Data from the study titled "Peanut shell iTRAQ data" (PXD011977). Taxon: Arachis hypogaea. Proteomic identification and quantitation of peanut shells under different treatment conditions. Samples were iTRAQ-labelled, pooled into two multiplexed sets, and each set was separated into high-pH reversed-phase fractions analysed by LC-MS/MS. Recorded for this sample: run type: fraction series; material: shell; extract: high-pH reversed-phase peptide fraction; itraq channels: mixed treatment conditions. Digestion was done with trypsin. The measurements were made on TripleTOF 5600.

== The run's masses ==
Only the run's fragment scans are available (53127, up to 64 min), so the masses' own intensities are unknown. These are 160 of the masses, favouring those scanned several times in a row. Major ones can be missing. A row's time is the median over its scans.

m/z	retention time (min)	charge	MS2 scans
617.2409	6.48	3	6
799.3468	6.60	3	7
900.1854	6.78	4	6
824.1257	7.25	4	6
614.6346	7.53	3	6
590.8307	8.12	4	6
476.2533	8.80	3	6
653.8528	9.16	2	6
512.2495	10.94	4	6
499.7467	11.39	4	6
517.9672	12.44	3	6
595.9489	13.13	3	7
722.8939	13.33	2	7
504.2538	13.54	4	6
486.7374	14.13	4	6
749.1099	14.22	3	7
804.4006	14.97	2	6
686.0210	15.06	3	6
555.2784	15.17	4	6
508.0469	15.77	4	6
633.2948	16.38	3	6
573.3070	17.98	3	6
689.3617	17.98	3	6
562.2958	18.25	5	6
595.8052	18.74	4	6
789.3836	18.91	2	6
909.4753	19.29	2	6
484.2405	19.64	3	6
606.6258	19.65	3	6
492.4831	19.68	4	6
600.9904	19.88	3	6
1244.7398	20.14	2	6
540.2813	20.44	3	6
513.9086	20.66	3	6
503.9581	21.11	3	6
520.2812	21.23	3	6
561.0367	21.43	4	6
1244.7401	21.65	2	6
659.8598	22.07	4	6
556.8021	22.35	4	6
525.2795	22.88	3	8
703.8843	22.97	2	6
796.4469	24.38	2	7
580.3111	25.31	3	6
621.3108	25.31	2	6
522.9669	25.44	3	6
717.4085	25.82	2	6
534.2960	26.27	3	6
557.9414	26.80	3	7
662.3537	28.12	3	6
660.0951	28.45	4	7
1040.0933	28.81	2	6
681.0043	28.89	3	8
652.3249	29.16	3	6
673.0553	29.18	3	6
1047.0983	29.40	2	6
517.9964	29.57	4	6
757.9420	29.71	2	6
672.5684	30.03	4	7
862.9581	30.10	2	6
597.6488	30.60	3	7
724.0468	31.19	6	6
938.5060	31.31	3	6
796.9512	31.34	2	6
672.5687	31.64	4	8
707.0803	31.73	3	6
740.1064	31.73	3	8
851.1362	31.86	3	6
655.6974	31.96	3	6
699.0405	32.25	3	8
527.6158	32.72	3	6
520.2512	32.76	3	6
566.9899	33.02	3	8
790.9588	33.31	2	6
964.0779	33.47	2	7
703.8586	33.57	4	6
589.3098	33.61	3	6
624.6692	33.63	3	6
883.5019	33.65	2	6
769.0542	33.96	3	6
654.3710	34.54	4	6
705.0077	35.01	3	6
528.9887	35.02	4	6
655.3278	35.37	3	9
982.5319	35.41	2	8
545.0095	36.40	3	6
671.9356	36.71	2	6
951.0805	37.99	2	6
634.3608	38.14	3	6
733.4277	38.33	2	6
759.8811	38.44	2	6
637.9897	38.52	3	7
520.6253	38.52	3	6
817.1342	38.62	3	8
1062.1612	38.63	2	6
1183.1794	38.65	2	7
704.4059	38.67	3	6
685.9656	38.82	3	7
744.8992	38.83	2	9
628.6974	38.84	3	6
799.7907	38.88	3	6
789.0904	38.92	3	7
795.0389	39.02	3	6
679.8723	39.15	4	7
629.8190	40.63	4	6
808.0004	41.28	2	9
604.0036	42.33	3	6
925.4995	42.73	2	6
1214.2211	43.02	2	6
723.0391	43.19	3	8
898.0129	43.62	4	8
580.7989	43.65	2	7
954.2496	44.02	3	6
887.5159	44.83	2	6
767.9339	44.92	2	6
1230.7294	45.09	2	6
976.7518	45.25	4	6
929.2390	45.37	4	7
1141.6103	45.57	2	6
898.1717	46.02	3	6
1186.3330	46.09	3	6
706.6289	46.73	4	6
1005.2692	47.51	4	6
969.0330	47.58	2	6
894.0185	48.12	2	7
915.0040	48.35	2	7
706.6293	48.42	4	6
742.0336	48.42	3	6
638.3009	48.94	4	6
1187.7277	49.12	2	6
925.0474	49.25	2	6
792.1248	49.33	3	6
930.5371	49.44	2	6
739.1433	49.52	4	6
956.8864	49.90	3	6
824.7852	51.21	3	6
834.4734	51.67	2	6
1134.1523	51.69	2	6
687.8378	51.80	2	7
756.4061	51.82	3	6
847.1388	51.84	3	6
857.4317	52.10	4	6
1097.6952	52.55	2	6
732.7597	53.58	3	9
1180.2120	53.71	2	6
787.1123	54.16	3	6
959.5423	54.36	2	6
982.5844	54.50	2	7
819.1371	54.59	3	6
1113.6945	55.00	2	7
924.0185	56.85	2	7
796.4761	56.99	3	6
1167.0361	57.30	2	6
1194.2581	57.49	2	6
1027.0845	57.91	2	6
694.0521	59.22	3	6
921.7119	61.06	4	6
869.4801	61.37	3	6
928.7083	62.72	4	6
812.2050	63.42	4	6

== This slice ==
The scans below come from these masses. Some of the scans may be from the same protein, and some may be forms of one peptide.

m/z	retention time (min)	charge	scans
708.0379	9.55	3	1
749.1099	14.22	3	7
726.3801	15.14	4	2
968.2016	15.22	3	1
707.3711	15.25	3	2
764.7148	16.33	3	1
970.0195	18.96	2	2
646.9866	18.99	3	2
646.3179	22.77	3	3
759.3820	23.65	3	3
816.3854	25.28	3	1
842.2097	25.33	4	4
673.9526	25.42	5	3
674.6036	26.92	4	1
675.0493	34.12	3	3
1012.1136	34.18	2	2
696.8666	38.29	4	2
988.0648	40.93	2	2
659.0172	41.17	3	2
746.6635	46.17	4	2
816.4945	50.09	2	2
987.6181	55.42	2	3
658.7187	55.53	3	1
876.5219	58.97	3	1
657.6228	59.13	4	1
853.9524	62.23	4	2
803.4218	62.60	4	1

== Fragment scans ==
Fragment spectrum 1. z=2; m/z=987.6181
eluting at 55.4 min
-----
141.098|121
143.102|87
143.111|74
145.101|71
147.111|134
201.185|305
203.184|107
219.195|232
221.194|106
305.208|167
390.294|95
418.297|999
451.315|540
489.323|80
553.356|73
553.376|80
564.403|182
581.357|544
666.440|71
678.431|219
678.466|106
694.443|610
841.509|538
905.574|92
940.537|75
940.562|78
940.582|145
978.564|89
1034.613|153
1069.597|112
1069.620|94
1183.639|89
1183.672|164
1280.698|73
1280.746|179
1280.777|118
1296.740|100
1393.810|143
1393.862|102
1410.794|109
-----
Best hit: (+304.21)-LYLFVENINLK(+304.21)
Probability: 0.99
Assigned peaks: 418.297 is b1; 694.443 is b3; 581.357 is b2; 451.315 is y1; 841.509 is b4; 564.403 is y2; 1280.746 is y8; 1183.672 is b7; 1034.613 is y6; 940.582 is b5; 1393.810 is y9; 1410.794 is b9; 1296.740 is b8; 390.294 is a1; 1069.620 is b6; 905.574 is y5; 553.356 is a2; 666.440 is a3

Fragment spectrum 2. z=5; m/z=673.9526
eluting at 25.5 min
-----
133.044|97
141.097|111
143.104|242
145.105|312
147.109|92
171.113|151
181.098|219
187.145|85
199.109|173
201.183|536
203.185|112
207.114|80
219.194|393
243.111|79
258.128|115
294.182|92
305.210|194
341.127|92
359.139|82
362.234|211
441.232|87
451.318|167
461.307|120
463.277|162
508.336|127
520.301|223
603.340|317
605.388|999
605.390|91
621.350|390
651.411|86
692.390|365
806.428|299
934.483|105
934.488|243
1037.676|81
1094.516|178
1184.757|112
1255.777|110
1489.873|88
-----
Best hit: (+304.21)-GTGTANQC(+57.02)PTIEGGVESFAFK(+304.21)PGK(+304.21)
Probability: 0.99
Assigned peaks: 621.350 is b4; 692.390 is b5; 603.340 is b4-H2O; 806.428 is b6; 934.488 is b7; 520.301 is b3; 181.098 is PT-H2O internal; 362.234 is b1; 305.210 is intact tag; 1094.516 is b8; 199.109 is PT internal; 451.318 is y1; 463.277 is b2; 171.113 is PT-CO internal; 508.336 is y2; 1184.757 is y5; 1255.777 is y6; 341.127 is C(+57.02)PT-H2O internal; 605.390 is y3; 1489.873 is y8; 441.232 is PTIE internal; 651.411 is AFK(+304.21) internal; 359.139 is C(+57.02)PT internal; 1037.676 is y4

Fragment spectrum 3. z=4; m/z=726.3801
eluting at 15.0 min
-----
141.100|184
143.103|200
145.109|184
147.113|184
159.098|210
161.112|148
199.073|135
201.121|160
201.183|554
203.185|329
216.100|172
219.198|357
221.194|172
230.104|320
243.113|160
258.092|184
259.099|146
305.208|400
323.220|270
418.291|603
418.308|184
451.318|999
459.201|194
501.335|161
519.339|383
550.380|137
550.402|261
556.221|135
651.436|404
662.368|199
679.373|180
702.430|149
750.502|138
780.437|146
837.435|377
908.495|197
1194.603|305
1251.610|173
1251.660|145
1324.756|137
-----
Best hit: (+304.21)-ITC(+57.02)TGATNAGVTQPC(+57.02)TGASVTVK(+304.21)
Probability: 0.99
Assigned peaks: 451.318 is y1; 418.291 is b1; 651.436 is y3; 519.339 is b2; 837.435 is b5; 1194.603 is b9; 662.368 is y10^2; 908.495 is b6; 258.092 is PC(+57.02) internal; 679.373 is b3; 1251.610 is b10; 501.335 is b2-H2O; 201.121 is VT internal; 780.437 is b4; 750.502 is y4; 550.380 is y2

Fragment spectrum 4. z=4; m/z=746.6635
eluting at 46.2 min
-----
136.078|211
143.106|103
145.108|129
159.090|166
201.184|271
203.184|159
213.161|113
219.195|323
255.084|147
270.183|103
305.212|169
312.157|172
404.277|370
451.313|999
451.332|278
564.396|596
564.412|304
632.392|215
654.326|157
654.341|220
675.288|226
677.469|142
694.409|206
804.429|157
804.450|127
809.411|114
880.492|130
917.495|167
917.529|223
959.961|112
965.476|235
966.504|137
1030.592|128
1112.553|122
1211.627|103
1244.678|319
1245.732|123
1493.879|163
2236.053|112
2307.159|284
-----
Best hit: (+304.21)-VLDN(+0.98)GLLVDPHDQQSIADALLK(+304.21)
Probability: 0.85
Assigned peaks: 451.313 is y1; 564.396 is y2; 404.277 is b1; 1244.678 is b9; 2307.159 is b19; 917.529 is b6; 632.392 is b3; 305.212 is intact tag; 677.469 is y3; 1030.592 is b7; 804.450 is b5; 1245.732 is y9-NH3

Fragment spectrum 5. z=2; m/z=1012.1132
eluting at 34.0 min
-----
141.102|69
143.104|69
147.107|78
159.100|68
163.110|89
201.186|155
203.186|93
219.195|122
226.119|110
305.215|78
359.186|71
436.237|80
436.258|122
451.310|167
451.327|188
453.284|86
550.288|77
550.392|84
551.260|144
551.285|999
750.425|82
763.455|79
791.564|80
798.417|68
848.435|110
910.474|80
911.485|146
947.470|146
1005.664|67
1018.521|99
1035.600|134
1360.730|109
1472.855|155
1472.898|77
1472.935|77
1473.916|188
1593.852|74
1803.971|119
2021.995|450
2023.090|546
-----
Best hit: (+304.21)-MDPEAVATLQLVK(+304.21)
Probability: 0.99
Assigned peaks: 551.285 is b2; 451.310 is y1; 947.470 is b6; 436.258 is b1; 1360.730 is b10; 1018.521 is b7; 550.392 is y2; 305.215 is intact tag; 1472.898 is y11; 1005.664 is y6

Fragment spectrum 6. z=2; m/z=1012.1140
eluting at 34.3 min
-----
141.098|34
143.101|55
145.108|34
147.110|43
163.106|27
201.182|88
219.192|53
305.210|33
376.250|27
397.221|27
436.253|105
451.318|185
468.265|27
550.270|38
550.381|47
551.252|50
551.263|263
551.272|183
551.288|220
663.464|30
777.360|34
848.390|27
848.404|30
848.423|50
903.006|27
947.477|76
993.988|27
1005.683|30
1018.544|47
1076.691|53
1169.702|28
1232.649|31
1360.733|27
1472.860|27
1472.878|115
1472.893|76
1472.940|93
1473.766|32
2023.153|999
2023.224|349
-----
Same precursor as scan 5 and at about the same time. Shared peaks include that scan's b1, b2, b6, b10, y1, y2 and y11.
Best hit: (+304.21)-MDPEAVATLQLVK(+304.21)
Probability: 0.99
Assigned peaks: 2023.153 is precursor; 451.318 is y1; 551.272 is b2; 436.253 is b1; 947.477 is b6; 1472.893 is y11; 1076.691 is y7; 550.381 is y2; 777.360 is b4; 305.210 is intact tag; 1473.766 is b11; 1232.649 is b9; 663.464 is y3; 848.404 is b5; 1360.733 is b10

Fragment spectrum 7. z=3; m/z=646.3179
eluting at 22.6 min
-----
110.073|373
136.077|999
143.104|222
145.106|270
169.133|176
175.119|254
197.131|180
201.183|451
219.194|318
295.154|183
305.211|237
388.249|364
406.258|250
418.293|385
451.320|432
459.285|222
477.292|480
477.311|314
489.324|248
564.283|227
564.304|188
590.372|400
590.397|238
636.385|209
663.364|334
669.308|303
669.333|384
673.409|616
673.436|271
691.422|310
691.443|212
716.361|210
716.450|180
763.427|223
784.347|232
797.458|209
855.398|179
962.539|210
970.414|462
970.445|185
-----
Best hit: (+304.21)-TALTYIDADGNWHR
Probability: 0.70
Other contenders: (+304.21)-TAITYIDADGNWHR 0.30
The sequence fits with Ile and with Leu.
Assigned peaks under the best match: 136.077 is immonium Y; 673.409 is b4-H2O; 477.292 is b2; 970.414 is y8; 590.372 is b3; 669.333 is y5; 110.073 is immonium H; 691.422 is b4; 175.119 is y1; 406.258 is b1; 305.211 is intact tag; 784.347 is y6; 459.285 is b2-H2O; 295.154 is y2-NH3; 855.398 is y7

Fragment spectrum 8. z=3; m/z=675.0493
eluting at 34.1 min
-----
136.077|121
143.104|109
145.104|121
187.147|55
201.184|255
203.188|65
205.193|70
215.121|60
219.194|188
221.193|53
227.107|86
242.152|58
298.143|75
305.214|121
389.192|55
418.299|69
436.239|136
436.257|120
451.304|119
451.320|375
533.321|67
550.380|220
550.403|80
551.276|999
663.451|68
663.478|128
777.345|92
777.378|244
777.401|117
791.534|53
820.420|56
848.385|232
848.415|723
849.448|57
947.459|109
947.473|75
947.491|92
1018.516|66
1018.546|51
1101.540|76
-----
The same neutral mass as scan 5, in a different charge state and at about the same time. Shared peaks include scan 5's b1, b2, b6, b7, y1 and y2.
Best hit: (+304.21)-MDPEAVATLQLVK(+304.21)
Probability: 0.99
Assigned peaks: 551.276 is b2; 848.415 is b5; 451.320 is y1; 777.378 is b4; 550.380 is y2; 663.478 is y3; 305.214 is intact tag; 436.257 is b1; 1101.540 is b8-H2O; 298.143 is PEA internal; 947.473 is b6; 1018.516 is b7; 242.152 is LQ internal; 820.420 is a5; 791.534 is y4

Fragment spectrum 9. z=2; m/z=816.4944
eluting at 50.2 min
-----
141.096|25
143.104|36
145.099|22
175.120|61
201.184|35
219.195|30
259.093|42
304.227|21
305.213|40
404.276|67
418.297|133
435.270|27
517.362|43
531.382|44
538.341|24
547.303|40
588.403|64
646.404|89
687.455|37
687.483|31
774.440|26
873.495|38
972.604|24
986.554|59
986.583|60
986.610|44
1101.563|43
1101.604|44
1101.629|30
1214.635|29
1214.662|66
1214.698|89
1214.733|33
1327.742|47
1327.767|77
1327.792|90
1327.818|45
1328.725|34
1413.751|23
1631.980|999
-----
Best hit: (+304.21)-LIDIVNIGPAFR
Probability: 0.99
Assigned peaks: 1631.980 is precursor; 418.297 is b1; 646.404 is b3; 1214.698 is y11; 175.120 is y1; 986.583 is y9; 1101.604 is y10; 531.382 is b2; 547.303 is y5; 305.213 is intact tag; 873.495 is y8; 774.440 is y7; 972.604 is b6

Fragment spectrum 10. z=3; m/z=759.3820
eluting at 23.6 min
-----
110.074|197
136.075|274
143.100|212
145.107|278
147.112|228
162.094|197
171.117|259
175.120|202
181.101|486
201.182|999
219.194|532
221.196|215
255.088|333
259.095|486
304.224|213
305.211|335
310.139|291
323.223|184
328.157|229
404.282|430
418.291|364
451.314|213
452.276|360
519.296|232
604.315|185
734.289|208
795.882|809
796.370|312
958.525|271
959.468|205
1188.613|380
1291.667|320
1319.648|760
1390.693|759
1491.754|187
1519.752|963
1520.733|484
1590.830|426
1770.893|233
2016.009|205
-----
Best hit: (+304.21)-VDRPADETMAEAPTEVIGA
Probability: 0.90
Assigned peaks: 1519.752 is b11; 795.882 is b12^2; 1319.648 is b9; 1390.693 is b10; 404.282 is b1; 1188.613 is b8; 305.211 is intact tag; 1291.667 is a9; 958.525 is b6; 1770.893 is b14-H2O; 959.468 is b15^2

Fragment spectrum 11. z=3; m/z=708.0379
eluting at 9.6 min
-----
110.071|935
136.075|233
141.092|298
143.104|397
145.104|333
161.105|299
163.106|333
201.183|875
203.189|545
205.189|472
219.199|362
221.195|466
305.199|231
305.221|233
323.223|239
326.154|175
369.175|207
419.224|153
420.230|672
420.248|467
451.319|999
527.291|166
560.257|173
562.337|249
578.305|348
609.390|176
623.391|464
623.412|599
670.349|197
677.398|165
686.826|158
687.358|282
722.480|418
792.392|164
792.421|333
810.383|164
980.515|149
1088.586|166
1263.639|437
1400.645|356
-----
Best hit: (+304.21)-N(+0.98)GTVDLEDGGHVTAK(+304.21)
Probability: 0.65
Assigned peaks: 451.319 is y1; 110.071 is immonium H; 420.230 is b1; 623.412 is y3; 722.480 is y4; 1400.645 is b11; 578.305 is b3; 1088.586 is y8; 792.392 is b5

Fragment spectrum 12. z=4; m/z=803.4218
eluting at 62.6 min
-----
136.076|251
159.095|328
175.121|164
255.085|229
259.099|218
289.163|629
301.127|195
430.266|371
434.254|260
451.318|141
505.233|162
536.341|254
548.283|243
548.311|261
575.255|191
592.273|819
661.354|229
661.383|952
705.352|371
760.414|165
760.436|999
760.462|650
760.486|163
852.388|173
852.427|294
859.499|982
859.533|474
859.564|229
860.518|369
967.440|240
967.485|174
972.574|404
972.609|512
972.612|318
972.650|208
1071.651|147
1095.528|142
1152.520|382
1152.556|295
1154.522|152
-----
Best hit: (+304.21)-ENLVVLVASTSEVWNLGQDFISTDNR
Probability: 0.99
Assigned peaks: 661.383 is b3; 592.273 is y5; 760.462 is b4; 289.163 is y2; 972.609 is b6; 859.533 is b5; 1152.520 is y10; 705.352 is y6; 159.095 is immonium W; 852.427 is y7; 548.311 is b2; 434.254 is b1; 967.440 is y8; 575.255 is y5-NH3; 175.121 is y1; 505.233 is y4; 1071.651 is b7; 1095.528 is y9

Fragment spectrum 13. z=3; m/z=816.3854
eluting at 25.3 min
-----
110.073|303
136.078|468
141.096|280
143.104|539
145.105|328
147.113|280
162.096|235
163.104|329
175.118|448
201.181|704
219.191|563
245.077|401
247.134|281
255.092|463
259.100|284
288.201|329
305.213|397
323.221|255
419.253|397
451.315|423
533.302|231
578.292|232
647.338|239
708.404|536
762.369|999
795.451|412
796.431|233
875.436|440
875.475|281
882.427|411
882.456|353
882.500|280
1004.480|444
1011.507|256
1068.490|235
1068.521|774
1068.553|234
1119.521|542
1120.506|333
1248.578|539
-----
Best hit: (+304.21)-NNNDLEDEMGESSGSYIIR
Probability: 0.99
Assigned peaks: 762.369 is b4; 1068.521 is y10; 1119.521 is b7; 1248.578 is b8; 708.404 is y6; 136.078 is immonium Y; 175.118 is y1; 1004.480 is b6; 875.436 is b5; 795.451 is y7; 245.077 is ED internal; 305.213 is intact tag; 419.253 is b1; 882.456 is y8; 288.201 is y2; 1011.507 is y9; 647.338 is b3; 533.302 is b2

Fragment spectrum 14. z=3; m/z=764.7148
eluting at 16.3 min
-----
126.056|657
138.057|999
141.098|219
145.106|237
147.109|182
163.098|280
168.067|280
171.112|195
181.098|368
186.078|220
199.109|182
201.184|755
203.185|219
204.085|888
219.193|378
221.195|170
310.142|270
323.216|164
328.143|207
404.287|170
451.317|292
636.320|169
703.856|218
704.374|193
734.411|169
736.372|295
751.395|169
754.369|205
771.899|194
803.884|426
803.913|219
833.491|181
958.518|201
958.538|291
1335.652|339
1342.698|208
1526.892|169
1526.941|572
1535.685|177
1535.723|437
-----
Against scan 10, the neutral mass is about 16.00 Da heavier. The peaks in common include that scan's b1 and b6. Moved by the same mass, divided by the ion's charge: that scan's b9 to 1335.652, b11 to 1535.723, b12^2 to 803.884.
Best hit: (+304.21)-VDRPADETM(+15.99)AEAPTEVIGA
Probability: 0.90
Assigned peaks: 1535.723 is b11; 803.884 is b12^2; 1335.652 is b9; 703.856 is b10^2; 958.518 is b6; 404.287 is b1

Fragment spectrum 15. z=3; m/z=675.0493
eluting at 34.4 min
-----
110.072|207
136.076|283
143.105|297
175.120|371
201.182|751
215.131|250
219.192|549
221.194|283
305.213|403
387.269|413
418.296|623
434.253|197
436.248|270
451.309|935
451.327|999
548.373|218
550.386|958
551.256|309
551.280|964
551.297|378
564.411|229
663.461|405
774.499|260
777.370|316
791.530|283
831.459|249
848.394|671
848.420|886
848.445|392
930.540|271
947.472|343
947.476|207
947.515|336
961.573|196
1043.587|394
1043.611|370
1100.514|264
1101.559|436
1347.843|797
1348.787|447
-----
Same precursor as scan 8 and at about the same time. Recurring here: scan 8's b1, b2, b4, b5, b6, y1, y2 and y4.
Best hit: (+304.21)-MDPEAVATLQLVK(+304.21)
Probability: 0.99
Assigned peaks: 451.327 is y1; 551.280 is b2; 550.386 is y2; 848.420 is b5; 1101.559 is b8-H2O; 663.461 is y3; 305.213 is intact tag; 777.370 is b4; 791.530 is y4; 436.248 is b1; 774.499 is y4-NH3; 947.476 is b6

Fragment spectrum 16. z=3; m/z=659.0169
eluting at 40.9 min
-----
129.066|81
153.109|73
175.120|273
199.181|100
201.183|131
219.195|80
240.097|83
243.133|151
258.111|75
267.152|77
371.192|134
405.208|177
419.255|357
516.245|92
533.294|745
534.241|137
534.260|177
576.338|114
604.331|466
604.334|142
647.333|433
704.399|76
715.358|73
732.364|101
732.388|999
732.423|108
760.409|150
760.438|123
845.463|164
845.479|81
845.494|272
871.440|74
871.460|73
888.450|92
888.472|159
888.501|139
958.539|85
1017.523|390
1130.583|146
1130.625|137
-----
Best hit: (+304.21)-NNAQILEQLLETER
Probability: 0.99
Assigned peaks: 732.388 is b4; 533.294 is b2; 647.333 is y5; 1017.523 is y8; 419.255 is b1; 175.120 is y1; 405.208 is y3; 534.260 is y4; 888.472 is y7; 243.133 is LE internal; 760.409 is y6; 604.334 is b3; 1130.625 is y9; 371.192 is LEQ internal; 576.338 is a3; 516.245 is y4-H2O; 845.479 is b5; 704.399 is a4; 715.358 is b4-NH3; 871.460 is y7-NH3

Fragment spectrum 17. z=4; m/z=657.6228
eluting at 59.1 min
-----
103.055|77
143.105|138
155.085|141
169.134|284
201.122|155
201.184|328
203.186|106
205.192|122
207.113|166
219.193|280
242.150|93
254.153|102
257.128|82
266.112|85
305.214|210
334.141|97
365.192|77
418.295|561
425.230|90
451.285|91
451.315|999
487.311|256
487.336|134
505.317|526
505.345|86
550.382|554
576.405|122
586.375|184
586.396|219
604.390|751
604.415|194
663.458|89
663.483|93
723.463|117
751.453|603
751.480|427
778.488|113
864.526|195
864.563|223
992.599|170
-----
Best hit: (+304.21)-LSVFLQQSFEGPVLDLVK(+304.21)
Probability: 0.99
Assigned peaks: 451.315 is y1; 604.390 is b3; 751.453 is b4; 418.295 is b1; 550.382 is y2; 505.317 is b2; 487.311 is b2-H2O; 864.526 is b5; 586.375 is b3-H2O; 992.599 is b6; 576.405 is a3; 723.463 is a4; 778.488 is y4; 242.150 is LQ internal; 663.458 is y3

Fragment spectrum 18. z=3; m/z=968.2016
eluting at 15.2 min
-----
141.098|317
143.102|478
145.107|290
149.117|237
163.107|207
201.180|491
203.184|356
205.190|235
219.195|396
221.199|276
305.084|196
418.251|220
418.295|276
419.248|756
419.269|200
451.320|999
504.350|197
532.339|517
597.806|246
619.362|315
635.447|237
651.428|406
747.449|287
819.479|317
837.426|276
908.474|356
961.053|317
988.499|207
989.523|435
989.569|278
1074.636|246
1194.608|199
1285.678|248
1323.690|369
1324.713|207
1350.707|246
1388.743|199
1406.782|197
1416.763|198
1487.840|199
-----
The same neutral mass as scan 3, at another charge and at about the same time. The peaks in common include that scan's b1, b6, b9, y1 and y3.
Best hit: (+304.21)-ITC(+57.02)TGATNAGVTQPC(+57.02)TGASVTVK(+304.21)
Probability: 0.90
Assigned peaks: 451.320 is y1; 989.523 is y17-NH3^2; 651.428 is y3; 908.474 is b6; 418.295 is b1; 1350.707 is b11; 419.269 is y5^2; 1194.608 is b9

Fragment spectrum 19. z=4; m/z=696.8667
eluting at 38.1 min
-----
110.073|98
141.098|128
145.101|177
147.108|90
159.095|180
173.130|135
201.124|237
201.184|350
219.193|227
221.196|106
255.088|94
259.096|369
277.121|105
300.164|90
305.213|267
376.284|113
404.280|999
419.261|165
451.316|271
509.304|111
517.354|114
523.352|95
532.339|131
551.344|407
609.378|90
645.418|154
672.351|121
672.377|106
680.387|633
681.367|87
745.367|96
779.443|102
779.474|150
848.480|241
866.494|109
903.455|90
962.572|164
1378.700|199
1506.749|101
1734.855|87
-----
Best hit: (+304.21)-VFEVSLADLQGDEDHAFRK(+304.21)
Probability: 0.99
Assigned peaks: 404.280 is b1; 680.387 is b3; 551.344 is b2; 451.316 is y1; 305.213 is intact tag; 848.480 is b5-H2O; 201.124 is SL internal; 1378.700 is y9; 962.572 is y5; 779.474 is b4; 376.284 is a1; 866.494 is b5; 1506.749 is y10; 110.073 is immonium H; 745.367 is y10-NH3^2; 523.352 is a2; 903.455 is y13^2; 1734.855 is y12

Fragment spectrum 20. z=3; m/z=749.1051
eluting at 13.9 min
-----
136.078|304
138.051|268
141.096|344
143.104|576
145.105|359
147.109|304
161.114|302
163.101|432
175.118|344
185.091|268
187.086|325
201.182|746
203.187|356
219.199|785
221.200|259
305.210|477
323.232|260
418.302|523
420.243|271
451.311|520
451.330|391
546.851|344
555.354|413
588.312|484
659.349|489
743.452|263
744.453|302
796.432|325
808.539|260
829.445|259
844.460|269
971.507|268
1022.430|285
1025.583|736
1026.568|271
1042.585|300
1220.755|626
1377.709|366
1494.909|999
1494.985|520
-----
Best hit: (+304.21)-K(+304.21)AVANQPVAVAIEGGGR
Probability: 0.99
Assigned peaks: 1025.583 is y11; 1220.755 is b6; 659.349 is y7; 588.312 is y6; 305.210 is intact tag; 175.118 is y1; 546.851 is b5^2; 744.453 is b9^2; 743.452 is precursor-NH3^3; 808.539 is b2; 829.445 is y9

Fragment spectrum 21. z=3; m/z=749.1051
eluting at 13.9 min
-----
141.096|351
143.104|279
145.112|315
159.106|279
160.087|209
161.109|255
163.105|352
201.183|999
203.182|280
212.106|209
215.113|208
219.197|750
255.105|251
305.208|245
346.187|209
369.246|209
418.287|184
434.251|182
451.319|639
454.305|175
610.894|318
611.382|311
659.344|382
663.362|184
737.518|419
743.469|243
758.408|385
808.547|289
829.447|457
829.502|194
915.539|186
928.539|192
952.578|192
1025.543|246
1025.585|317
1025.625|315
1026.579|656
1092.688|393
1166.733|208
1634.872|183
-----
Same precursor as scan 20 and at about the same time. Shared peaks include that scan's b2, y7, y9 and y11.
Best hit: (+304.21)-K(+304.21)AVANQPVAVAIEGGGR
Probability: 0.99
Assigned peaks: 829.447 is y9; 737.518 is b1; 1092.688 is b5; 758.408 is y8; 659.344 is y7; 610.894 is b6^2; 1025.585 is y11; 808.547 is b2; 346.187 is y4; 215.113 is y2-NH3; 829.502 is b11^2; 928.539 is y10; 454.305 is b3^2

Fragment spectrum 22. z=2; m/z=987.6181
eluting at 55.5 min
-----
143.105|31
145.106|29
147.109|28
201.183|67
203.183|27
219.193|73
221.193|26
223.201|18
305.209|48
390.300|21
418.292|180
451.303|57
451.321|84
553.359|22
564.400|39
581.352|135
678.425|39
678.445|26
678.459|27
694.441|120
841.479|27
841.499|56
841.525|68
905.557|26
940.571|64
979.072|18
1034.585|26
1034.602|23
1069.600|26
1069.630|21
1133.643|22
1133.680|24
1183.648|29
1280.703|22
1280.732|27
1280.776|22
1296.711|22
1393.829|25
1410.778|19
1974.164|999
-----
The same precursor as scan 1 and at about the same time. Recurring here: that scan's b7, b9, y1, y2, y5, y6, y8 and y9.
Best hit: (+304.21)-LYLFVENINLK(+304.21)
Probability: 0.99
Assigned peaks: 1974.164 is precursor; 418.292 is b1; 581.352 is b2; 694.441 is b3; 451.321 is y1; 841.525 is b4; 940.571 is b5; 305.209 is intact tag; 564.400 is y2; 1183.648 is b7; 1280.732 is y8; 905.557 is y5; 678.445 is y3; 1393.829 is y9; 1133.680 is y7; 1034.602 is y6; 553.359 is a2; 390.300 is a1; 1069.630 is b6; 1410.778 is b9; 979.072 is precursor-NH3^2

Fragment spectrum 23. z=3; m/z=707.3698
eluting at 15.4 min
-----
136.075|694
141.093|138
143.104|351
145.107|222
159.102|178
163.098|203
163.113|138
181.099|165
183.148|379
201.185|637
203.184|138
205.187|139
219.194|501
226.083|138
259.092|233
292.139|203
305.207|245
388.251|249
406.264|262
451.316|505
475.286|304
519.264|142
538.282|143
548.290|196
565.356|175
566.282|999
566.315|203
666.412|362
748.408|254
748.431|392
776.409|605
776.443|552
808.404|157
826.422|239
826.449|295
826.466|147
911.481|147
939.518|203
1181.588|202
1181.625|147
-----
Best hit: (+304.21)-TC(+57.02)PIYQNIC(+57.02)TNK(+304.21)
Probability: 0.99
Assigned peaks: 566.282 is b2; 136.075 is immonium Y; 776.443 is b4; 451.316 is y1; 748.431 is a4; 666.412 is y3; 826.449 is y4; 406.264 is b1; 939.518 is y5; 1181.588 is b7; 548.290 is b2-H2O; 565.356 is y2; 1181.625 is y7

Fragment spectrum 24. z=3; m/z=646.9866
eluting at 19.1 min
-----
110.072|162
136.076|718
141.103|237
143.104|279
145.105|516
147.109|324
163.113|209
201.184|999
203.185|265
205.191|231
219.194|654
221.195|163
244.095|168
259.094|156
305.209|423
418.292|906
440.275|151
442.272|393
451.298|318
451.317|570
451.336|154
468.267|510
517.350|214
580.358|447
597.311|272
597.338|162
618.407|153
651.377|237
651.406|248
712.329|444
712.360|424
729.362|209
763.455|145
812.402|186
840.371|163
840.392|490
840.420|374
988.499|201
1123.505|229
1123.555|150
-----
Best hit: (+304.21)-YEDQVDSFAEK(+304.21)
Probability: 0.99
Assigned peaks: 136.076 is immonium Y; 451.317 is y1; 468.267 is b1; 840.392 is b4; 580.358 is y2; 712.360 is b3; 305.209 is intact tag; 597.311 is b2; 651.406 is y3; 1123.505 is b7-H2O; 812.402 is a4; 440.275 is a1

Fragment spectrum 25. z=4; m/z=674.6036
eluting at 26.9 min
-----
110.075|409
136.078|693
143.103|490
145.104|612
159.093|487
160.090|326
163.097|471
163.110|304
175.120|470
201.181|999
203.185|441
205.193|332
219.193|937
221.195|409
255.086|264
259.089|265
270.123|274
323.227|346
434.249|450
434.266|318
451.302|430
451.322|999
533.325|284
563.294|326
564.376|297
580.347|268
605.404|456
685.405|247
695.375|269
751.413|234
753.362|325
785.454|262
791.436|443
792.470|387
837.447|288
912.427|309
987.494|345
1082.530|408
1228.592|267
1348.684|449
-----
Best hit: (+304.21)-EEFSDTLAEK(+304.21)EDEIK(+304.21)
Probability: 0.90
Assigned peaks: 451.322 is y1; 434.249 is b1; 791.436 is y4-NH3; 563.294 is b2; 912.427 is b5; 785.454 is y8^2; 685.405 is y6^2

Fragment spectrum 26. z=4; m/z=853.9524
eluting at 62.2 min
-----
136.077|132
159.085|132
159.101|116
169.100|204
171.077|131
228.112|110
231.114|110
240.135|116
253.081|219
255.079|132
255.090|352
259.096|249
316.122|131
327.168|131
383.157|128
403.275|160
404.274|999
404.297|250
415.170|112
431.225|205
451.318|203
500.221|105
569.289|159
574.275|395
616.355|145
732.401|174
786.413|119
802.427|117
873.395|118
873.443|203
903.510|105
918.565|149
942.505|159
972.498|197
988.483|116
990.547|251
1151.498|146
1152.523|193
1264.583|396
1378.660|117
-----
Best hit: (+304.21)-VPDSTVSIFTIGSTSPAALLYDALDHFDR
Probability: 0.90
Assigned peaks: 404.274 is b1; 1264.583 is y10; 574.275 is y4; 990.547 is b7; 1151.498 is y9; 616.355 is b3; 136.077 is immonium Y; 786.413 is b5-H2O; 903.510 is b6

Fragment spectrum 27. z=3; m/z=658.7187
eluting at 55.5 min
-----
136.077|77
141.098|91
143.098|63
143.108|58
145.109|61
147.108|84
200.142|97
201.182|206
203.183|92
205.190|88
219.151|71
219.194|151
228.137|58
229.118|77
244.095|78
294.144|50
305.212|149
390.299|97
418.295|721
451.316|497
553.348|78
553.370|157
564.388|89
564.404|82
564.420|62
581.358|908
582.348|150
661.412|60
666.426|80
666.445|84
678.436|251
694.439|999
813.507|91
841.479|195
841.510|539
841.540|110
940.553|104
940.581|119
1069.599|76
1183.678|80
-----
Same neutral mass as scan 1, in a different charge state and at about the same time. The peaks in common include scan 1's b1, b2, b3, b4, b5, b7, y1 and y2.
Best hit: (+304.21)-LYLFVENINLK(+304.21)
Probability: 0.99
Assigned peaks: 694.439 is b3; 581.358 is b2; 418.295 is b1; 841.510 is b4; 451.316 is y1; 678.436 is y3; 553.370 is a2; 305.212 is intact tag; 940.581 is b5; 390.299 is a1; 666.445 is a3; 564.404 is y2; 1183.678 is b7; 229.118 is VE internal; 136.077 is immonium Y; 661.412 is y3-NH3

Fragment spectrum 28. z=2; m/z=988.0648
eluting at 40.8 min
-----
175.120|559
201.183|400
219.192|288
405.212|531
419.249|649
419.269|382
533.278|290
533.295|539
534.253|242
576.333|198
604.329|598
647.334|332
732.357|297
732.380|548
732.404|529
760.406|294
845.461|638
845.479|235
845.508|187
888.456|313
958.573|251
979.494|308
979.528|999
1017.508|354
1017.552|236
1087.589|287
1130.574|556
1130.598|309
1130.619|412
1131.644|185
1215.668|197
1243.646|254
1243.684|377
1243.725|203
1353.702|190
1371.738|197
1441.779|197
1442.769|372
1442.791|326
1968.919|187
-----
Same neutral mass as scan 16, at another charge and at about the same time. Recurring here: that scan's b4, b5, y1, y3, y4, y5, y6 and y8.
Best hit: (+304.21)-NNAQILEQLLETER
Probability: 0.99
Assigned peaks: 979.528 is precursor-NH3^2; 419.249 is b1; 604.329 is b3; 175.120 is y1; 533.295 is b2; 405.212 is y3; 732.404 is b4; 1243.684 is y10; 1017.508 is y8; 647.334 is y5; 1442.791 is y12; 1130.598 is y9; 760.406 is y6; 1087.589 is b7; 958.573 is b6; 534.253 is y4; 845.479 is b5; 576.333 is a3; 1215.668 is b8; 1371.738 is y11

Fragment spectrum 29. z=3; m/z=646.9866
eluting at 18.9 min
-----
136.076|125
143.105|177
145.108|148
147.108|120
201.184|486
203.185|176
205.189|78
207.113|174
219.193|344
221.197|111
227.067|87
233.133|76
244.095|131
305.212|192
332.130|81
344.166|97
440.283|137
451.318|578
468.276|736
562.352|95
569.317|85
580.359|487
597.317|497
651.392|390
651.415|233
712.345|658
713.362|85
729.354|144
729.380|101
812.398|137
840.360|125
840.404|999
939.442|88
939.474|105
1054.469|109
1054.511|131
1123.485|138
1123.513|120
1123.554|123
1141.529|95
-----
The same precursor as scan 24 and at about the same time. Recurring here: that scan's b1, b2, b3, b4, y1, y2 and y3.
Best hit: (+304.21)-YEDQVDSFAEK(+304.21)
Probability: 0.99
Assigned peaks: 840.404 is b4; 468.276 is b1; 712.345 is b3; 451.318 is y1; 597.317 is b2; 580.359 is y2; 651.392 is y3; 305.212 is intact tag; 440.283 is a1; 136.076 is immonium Y; 1123.513 is b7-H2O; 939.474 is b5; 1141.529 is b7; 562.352 is y2-H2O; 569.317 is a2

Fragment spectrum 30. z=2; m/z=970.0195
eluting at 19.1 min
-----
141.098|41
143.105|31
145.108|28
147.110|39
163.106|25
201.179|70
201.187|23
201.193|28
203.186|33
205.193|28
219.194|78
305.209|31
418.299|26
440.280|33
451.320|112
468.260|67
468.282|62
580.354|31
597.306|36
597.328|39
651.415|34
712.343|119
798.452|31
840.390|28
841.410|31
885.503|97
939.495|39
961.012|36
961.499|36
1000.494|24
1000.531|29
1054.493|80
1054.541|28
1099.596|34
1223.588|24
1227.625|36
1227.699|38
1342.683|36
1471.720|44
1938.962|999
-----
Same neutral mass as scan 24, in a different charge state and at about the same time. The peaks in common include that scan's b3, b4, y1 and y2.
Best hit: (+304.21)-YEDQVDSFAEK(+304.21)
Probability: 0.99
Assigned peaks: 712.343 is b3; 451.320 is y1; 885.503 is y5; 1054.493 is b6; 468.282 is b1; 1471.720 is y10; 597.328 is b2; 961.012 is precursor-H2O^2; 961.499 is precursor-NH3^2; 1342.683 is y9; 1099.596 is y7; 440.280 is a1; 798.452 is y4; 580.354 is y2; 1000.531 is y6; 840.390 is b4

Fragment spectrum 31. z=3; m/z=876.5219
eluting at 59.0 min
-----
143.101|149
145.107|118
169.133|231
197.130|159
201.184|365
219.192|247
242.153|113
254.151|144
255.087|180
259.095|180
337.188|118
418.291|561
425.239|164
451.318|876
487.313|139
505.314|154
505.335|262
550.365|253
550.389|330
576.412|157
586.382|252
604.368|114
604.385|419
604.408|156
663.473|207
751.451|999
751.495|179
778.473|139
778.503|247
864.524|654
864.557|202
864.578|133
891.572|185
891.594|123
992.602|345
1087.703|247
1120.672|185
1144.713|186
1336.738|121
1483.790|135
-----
Same neutral mass as scan 17, in a different charge state and at about the same time. Recurring here: scan 17's b1, b4, b6, y1, y2, y3 and y4.
Best hit: (+304.21)-LSVFLQQSFEGPVLDLVK(+304.21)
Probability: 0.99
Assigned peaks: 751.451 is b4; 451.318 is y1; 418.291 is b1; 992.602 is b6; 550.389 is y2; 505.335 is b2; 586.382 is b3-H2O; 1087.703 is y7; 778.503 is y4; 169.133 is PV-CO internal; 663.473 is y3; 864.557 is b5; 1144.713 is y8; 891.572 is y5; 1120.672 is b7; 425.239 is PVLD internal; 197.130 is PV internal; 576.412 is a3; 604.408 is b3; 254.151 is GPV internal; 487.313 is b2-H2O; 1483.790 is b10; 1336.738 is b9-H2O

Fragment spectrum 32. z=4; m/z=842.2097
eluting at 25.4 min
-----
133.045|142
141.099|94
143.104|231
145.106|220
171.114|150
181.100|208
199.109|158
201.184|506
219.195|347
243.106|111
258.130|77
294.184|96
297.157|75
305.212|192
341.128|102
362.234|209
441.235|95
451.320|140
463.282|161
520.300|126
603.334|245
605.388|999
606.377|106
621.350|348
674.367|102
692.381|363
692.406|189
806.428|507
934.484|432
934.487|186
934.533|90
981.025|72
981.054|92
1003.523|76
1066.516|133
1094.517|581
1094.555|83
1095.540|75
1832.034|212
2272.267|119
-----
Same neutral mass as scan 2, in a different charge state and at about the same time. Recurring here: scan 2's b3, b4, b5, b6, b7, b8, y1 and y3.
Best hit: (+304.21)-GTGTANQC(+57.02)PTIEGGVESFAFK(+304.21)PGK(+304.21)
Probability: 0.99
Assigned peaks: 605.388 is y3; 1094.517 is b8; 806.428 is b6; 692.381 is b5; 621.350 is b4; 603.334 is b4-H2O; 1832.034 is y12; 362.234 is b1; 305.212 is intact tag; 934.487 is b7; 463.282 is b2; 199.109 is PT internal; 171.114 is PT-CO internal; 451.320 is y1; 1066.516 is a8; 520.300 is b3; 2272.267 is y16; 243.106 is NQ internal; 674.367 is b5-H2O; 441.235 is PTIE internal; 981.054 is y13^2

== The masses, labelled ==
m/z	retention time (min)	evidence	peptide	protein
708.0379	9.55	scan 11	(+304.21)-N(+0.98)GTVDLEDGGHVTAK(+304.21) (uncertain)	Uncharacterized protein (A0A445EWU9), if the peptide is right
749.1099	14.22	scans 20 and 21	(+304.21)-K(+304.21)AVANQPVAVAIEGGGR	Cysteine proteinase (A0A445CXS3)
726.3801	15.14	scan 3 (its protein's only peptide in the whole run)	(+304.21)-ITC(+57.02)TGATNAGVTQPC(+57.02)TGASVTVK(+304.21)	Expansin-like EG45 domain-containing protein (A0A445AH18) (rests on one peptide)
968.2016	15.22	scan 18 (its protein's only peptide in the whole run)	(+304.21)-ITC(+57.02)TGATNAGVTQPC(+57.02)TGASVTVK(+304.21)	Expansin-like EG45 domain-containing protein (A0A445AH18) (rests on one peptide)
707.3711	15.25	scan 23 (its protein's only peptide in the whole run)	(+304.21)-TC(+57.02)PIYQNIC(+57.02)TNK(+304.21)	Purple acid phosphatase (A0A445DPC3) (rests on one peptide)
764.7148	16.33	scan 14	(+304.21)-VDRPADETM(+15.99)AEAPTEVIGA	a variant or close relative of Small ribosomal subunit protein eS1 (A0A444Z7M9)
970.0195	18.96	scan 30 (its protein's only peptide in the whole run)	(+304.21)-YEDQVDSFAEK(+304.21)	Reticulon-like protein (A0A445DU07) (rests on one peptide)
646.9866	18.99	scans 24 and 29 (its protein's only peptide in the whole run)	(+304.21)-YEDQVDSFAEK(+304.21)	Reticulon-like protein (A0A445DU07) (rests on one peptide)
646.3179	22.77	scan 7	(+304.21)-TALTYIDADGNWHR (I or L uncertain)	Plasma membrane ATPase (A0A445DHT1)
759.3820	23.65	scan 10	(+304.21)-VDRPADETMAEAPTEVIGA	a variant or close relative of Small ribosomal subunit protein eS1 (A0A444Z7M9)
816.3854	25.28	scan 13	(+304.21)-NNNDLEDEMGESSGSYIIR	a variant or close relative of Sucrose-phosphate synthase (A0A445EMT6)
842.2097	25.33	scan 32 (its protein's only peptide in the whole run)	(+304.21)-GTGTANQC(+57.02)PTIEGGVESFAFK(+304.21)PGK(+304.21)	33 kDa subunit of oxygen evolving system of photosystem II (A0A445C3D7) (rests on one peptide)
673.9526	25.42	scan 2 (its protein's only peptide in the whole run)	(+304.21)-GTGTANQC(+57.02)PTIEGGVESFAFK(+304.21)PGK(+304.21)	33 kDa subunit of oxygen evolving system of photosystem II (A0A445C3D7) (rests on one peptide)
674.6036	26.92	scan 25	(+304.21)-EEFSDTLAEK(+304.21)EDEIK(+304.21)	GB1/RHD3-type G domain-containing protein (A0A445DQX3)
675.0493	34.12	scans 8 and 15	(+304.21)-MDPEAVATLQLVK(+304.21)	GB1/RHD3-type G domain-containing protein (A0A445DQX3)
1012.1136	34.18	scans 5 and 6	(+304.21)-MDPEAVATLQLVK(+304.21)	GB1/RHD3-type G domain-containing protein (A0A445DQX3)
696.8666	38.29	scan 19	(+304.21)-VFEVSLADLQGDEDHAFRK(+304.21)	Small ribosomal subunit protein eS1 (A0A444Z7M9)
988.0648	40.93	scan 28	(+304.21)-NNAQILEQLLETER	GB1/RHD3-type G domain-containing protein (A0A445DQX3)
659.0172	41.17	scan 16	(+304.21)-NNAQILEQLLETER	GB1/RHD3-type G domain-containing protein (A0A445DQX3)
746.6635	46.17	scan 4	(+304.21)-VLDN(+0.98)GLLVDPHDQQSIADALLK(+304.21)	Sucrose-phosphate synthase (A0A445EMT6)
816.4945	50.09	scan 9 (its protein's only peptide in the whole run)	(+304.21)-LIDIVNIGPAFR	MPN domain-containing protein (A0A445EA11) (rests on one peptide)
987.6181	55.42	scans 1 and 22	(+304.21)-LYLFVENINLK(+304.21)	Uncharacterized protein (A0A445EWU9)
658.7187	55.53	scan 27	(+304.21)-LYLFVENINLK(+304.21)	Uncharacterized protein (A0A445EWU9)
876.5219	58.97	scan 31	(+304.21)-LSVFLQQSFEGPVLDLVK(+304.21)	GB1/RHD3-type G domain-containing protein (A0A445DQX3)
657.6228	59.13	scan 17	(+304.21)-LSVFLQQSFEGPVLDLVK(+304.21)	GB1/RHD3-type G domain-containing protein (A0A445DQX3)
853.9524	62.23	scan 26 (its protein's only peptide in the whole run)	(+304.21)-VPDSTVSIFTIGSTSPAALLYDALDHFDR	Protein VACUOLELESS1 (A0A444WZQ0) (rests on one peptide)
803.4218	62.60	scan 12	(+304.21)-ENLVVLVASTSEVWNLGQDFISTDNR	Uncharacterized protein (A0A445EWU9)

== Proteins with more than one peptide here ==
- Scans 1, 12, 22 and 27: 2 peptides of Uncharacterized protein (Ahy_A01g004696, A0A445EWU9). These scans cover residues 161-186 and 298-308 of its 683 residues. Scan 11 may belong here too.
- Scans 4 and 13: 2 peptides of Sucrose-phosphate synthase (Ahy_A01g001265, A0A445EMT6) or of its close relatives.
- Scans 5, 6, 8, 15, 16, 17, 25, 28 and 31: 4 peptides of GB1/RHD3-type G domain-containing protein (Ahy_A03g011504, A0A445DQX3). These scans cover residues 52-64, 482-499, 684-698 and 892-905 of its 1060 residues.
- Scans 10, 14 and 19: 2 peptides of Small ribosomal subunit protein eS1 (Ahy_A05g024953, A0A444Z7M9) or of its close relatives.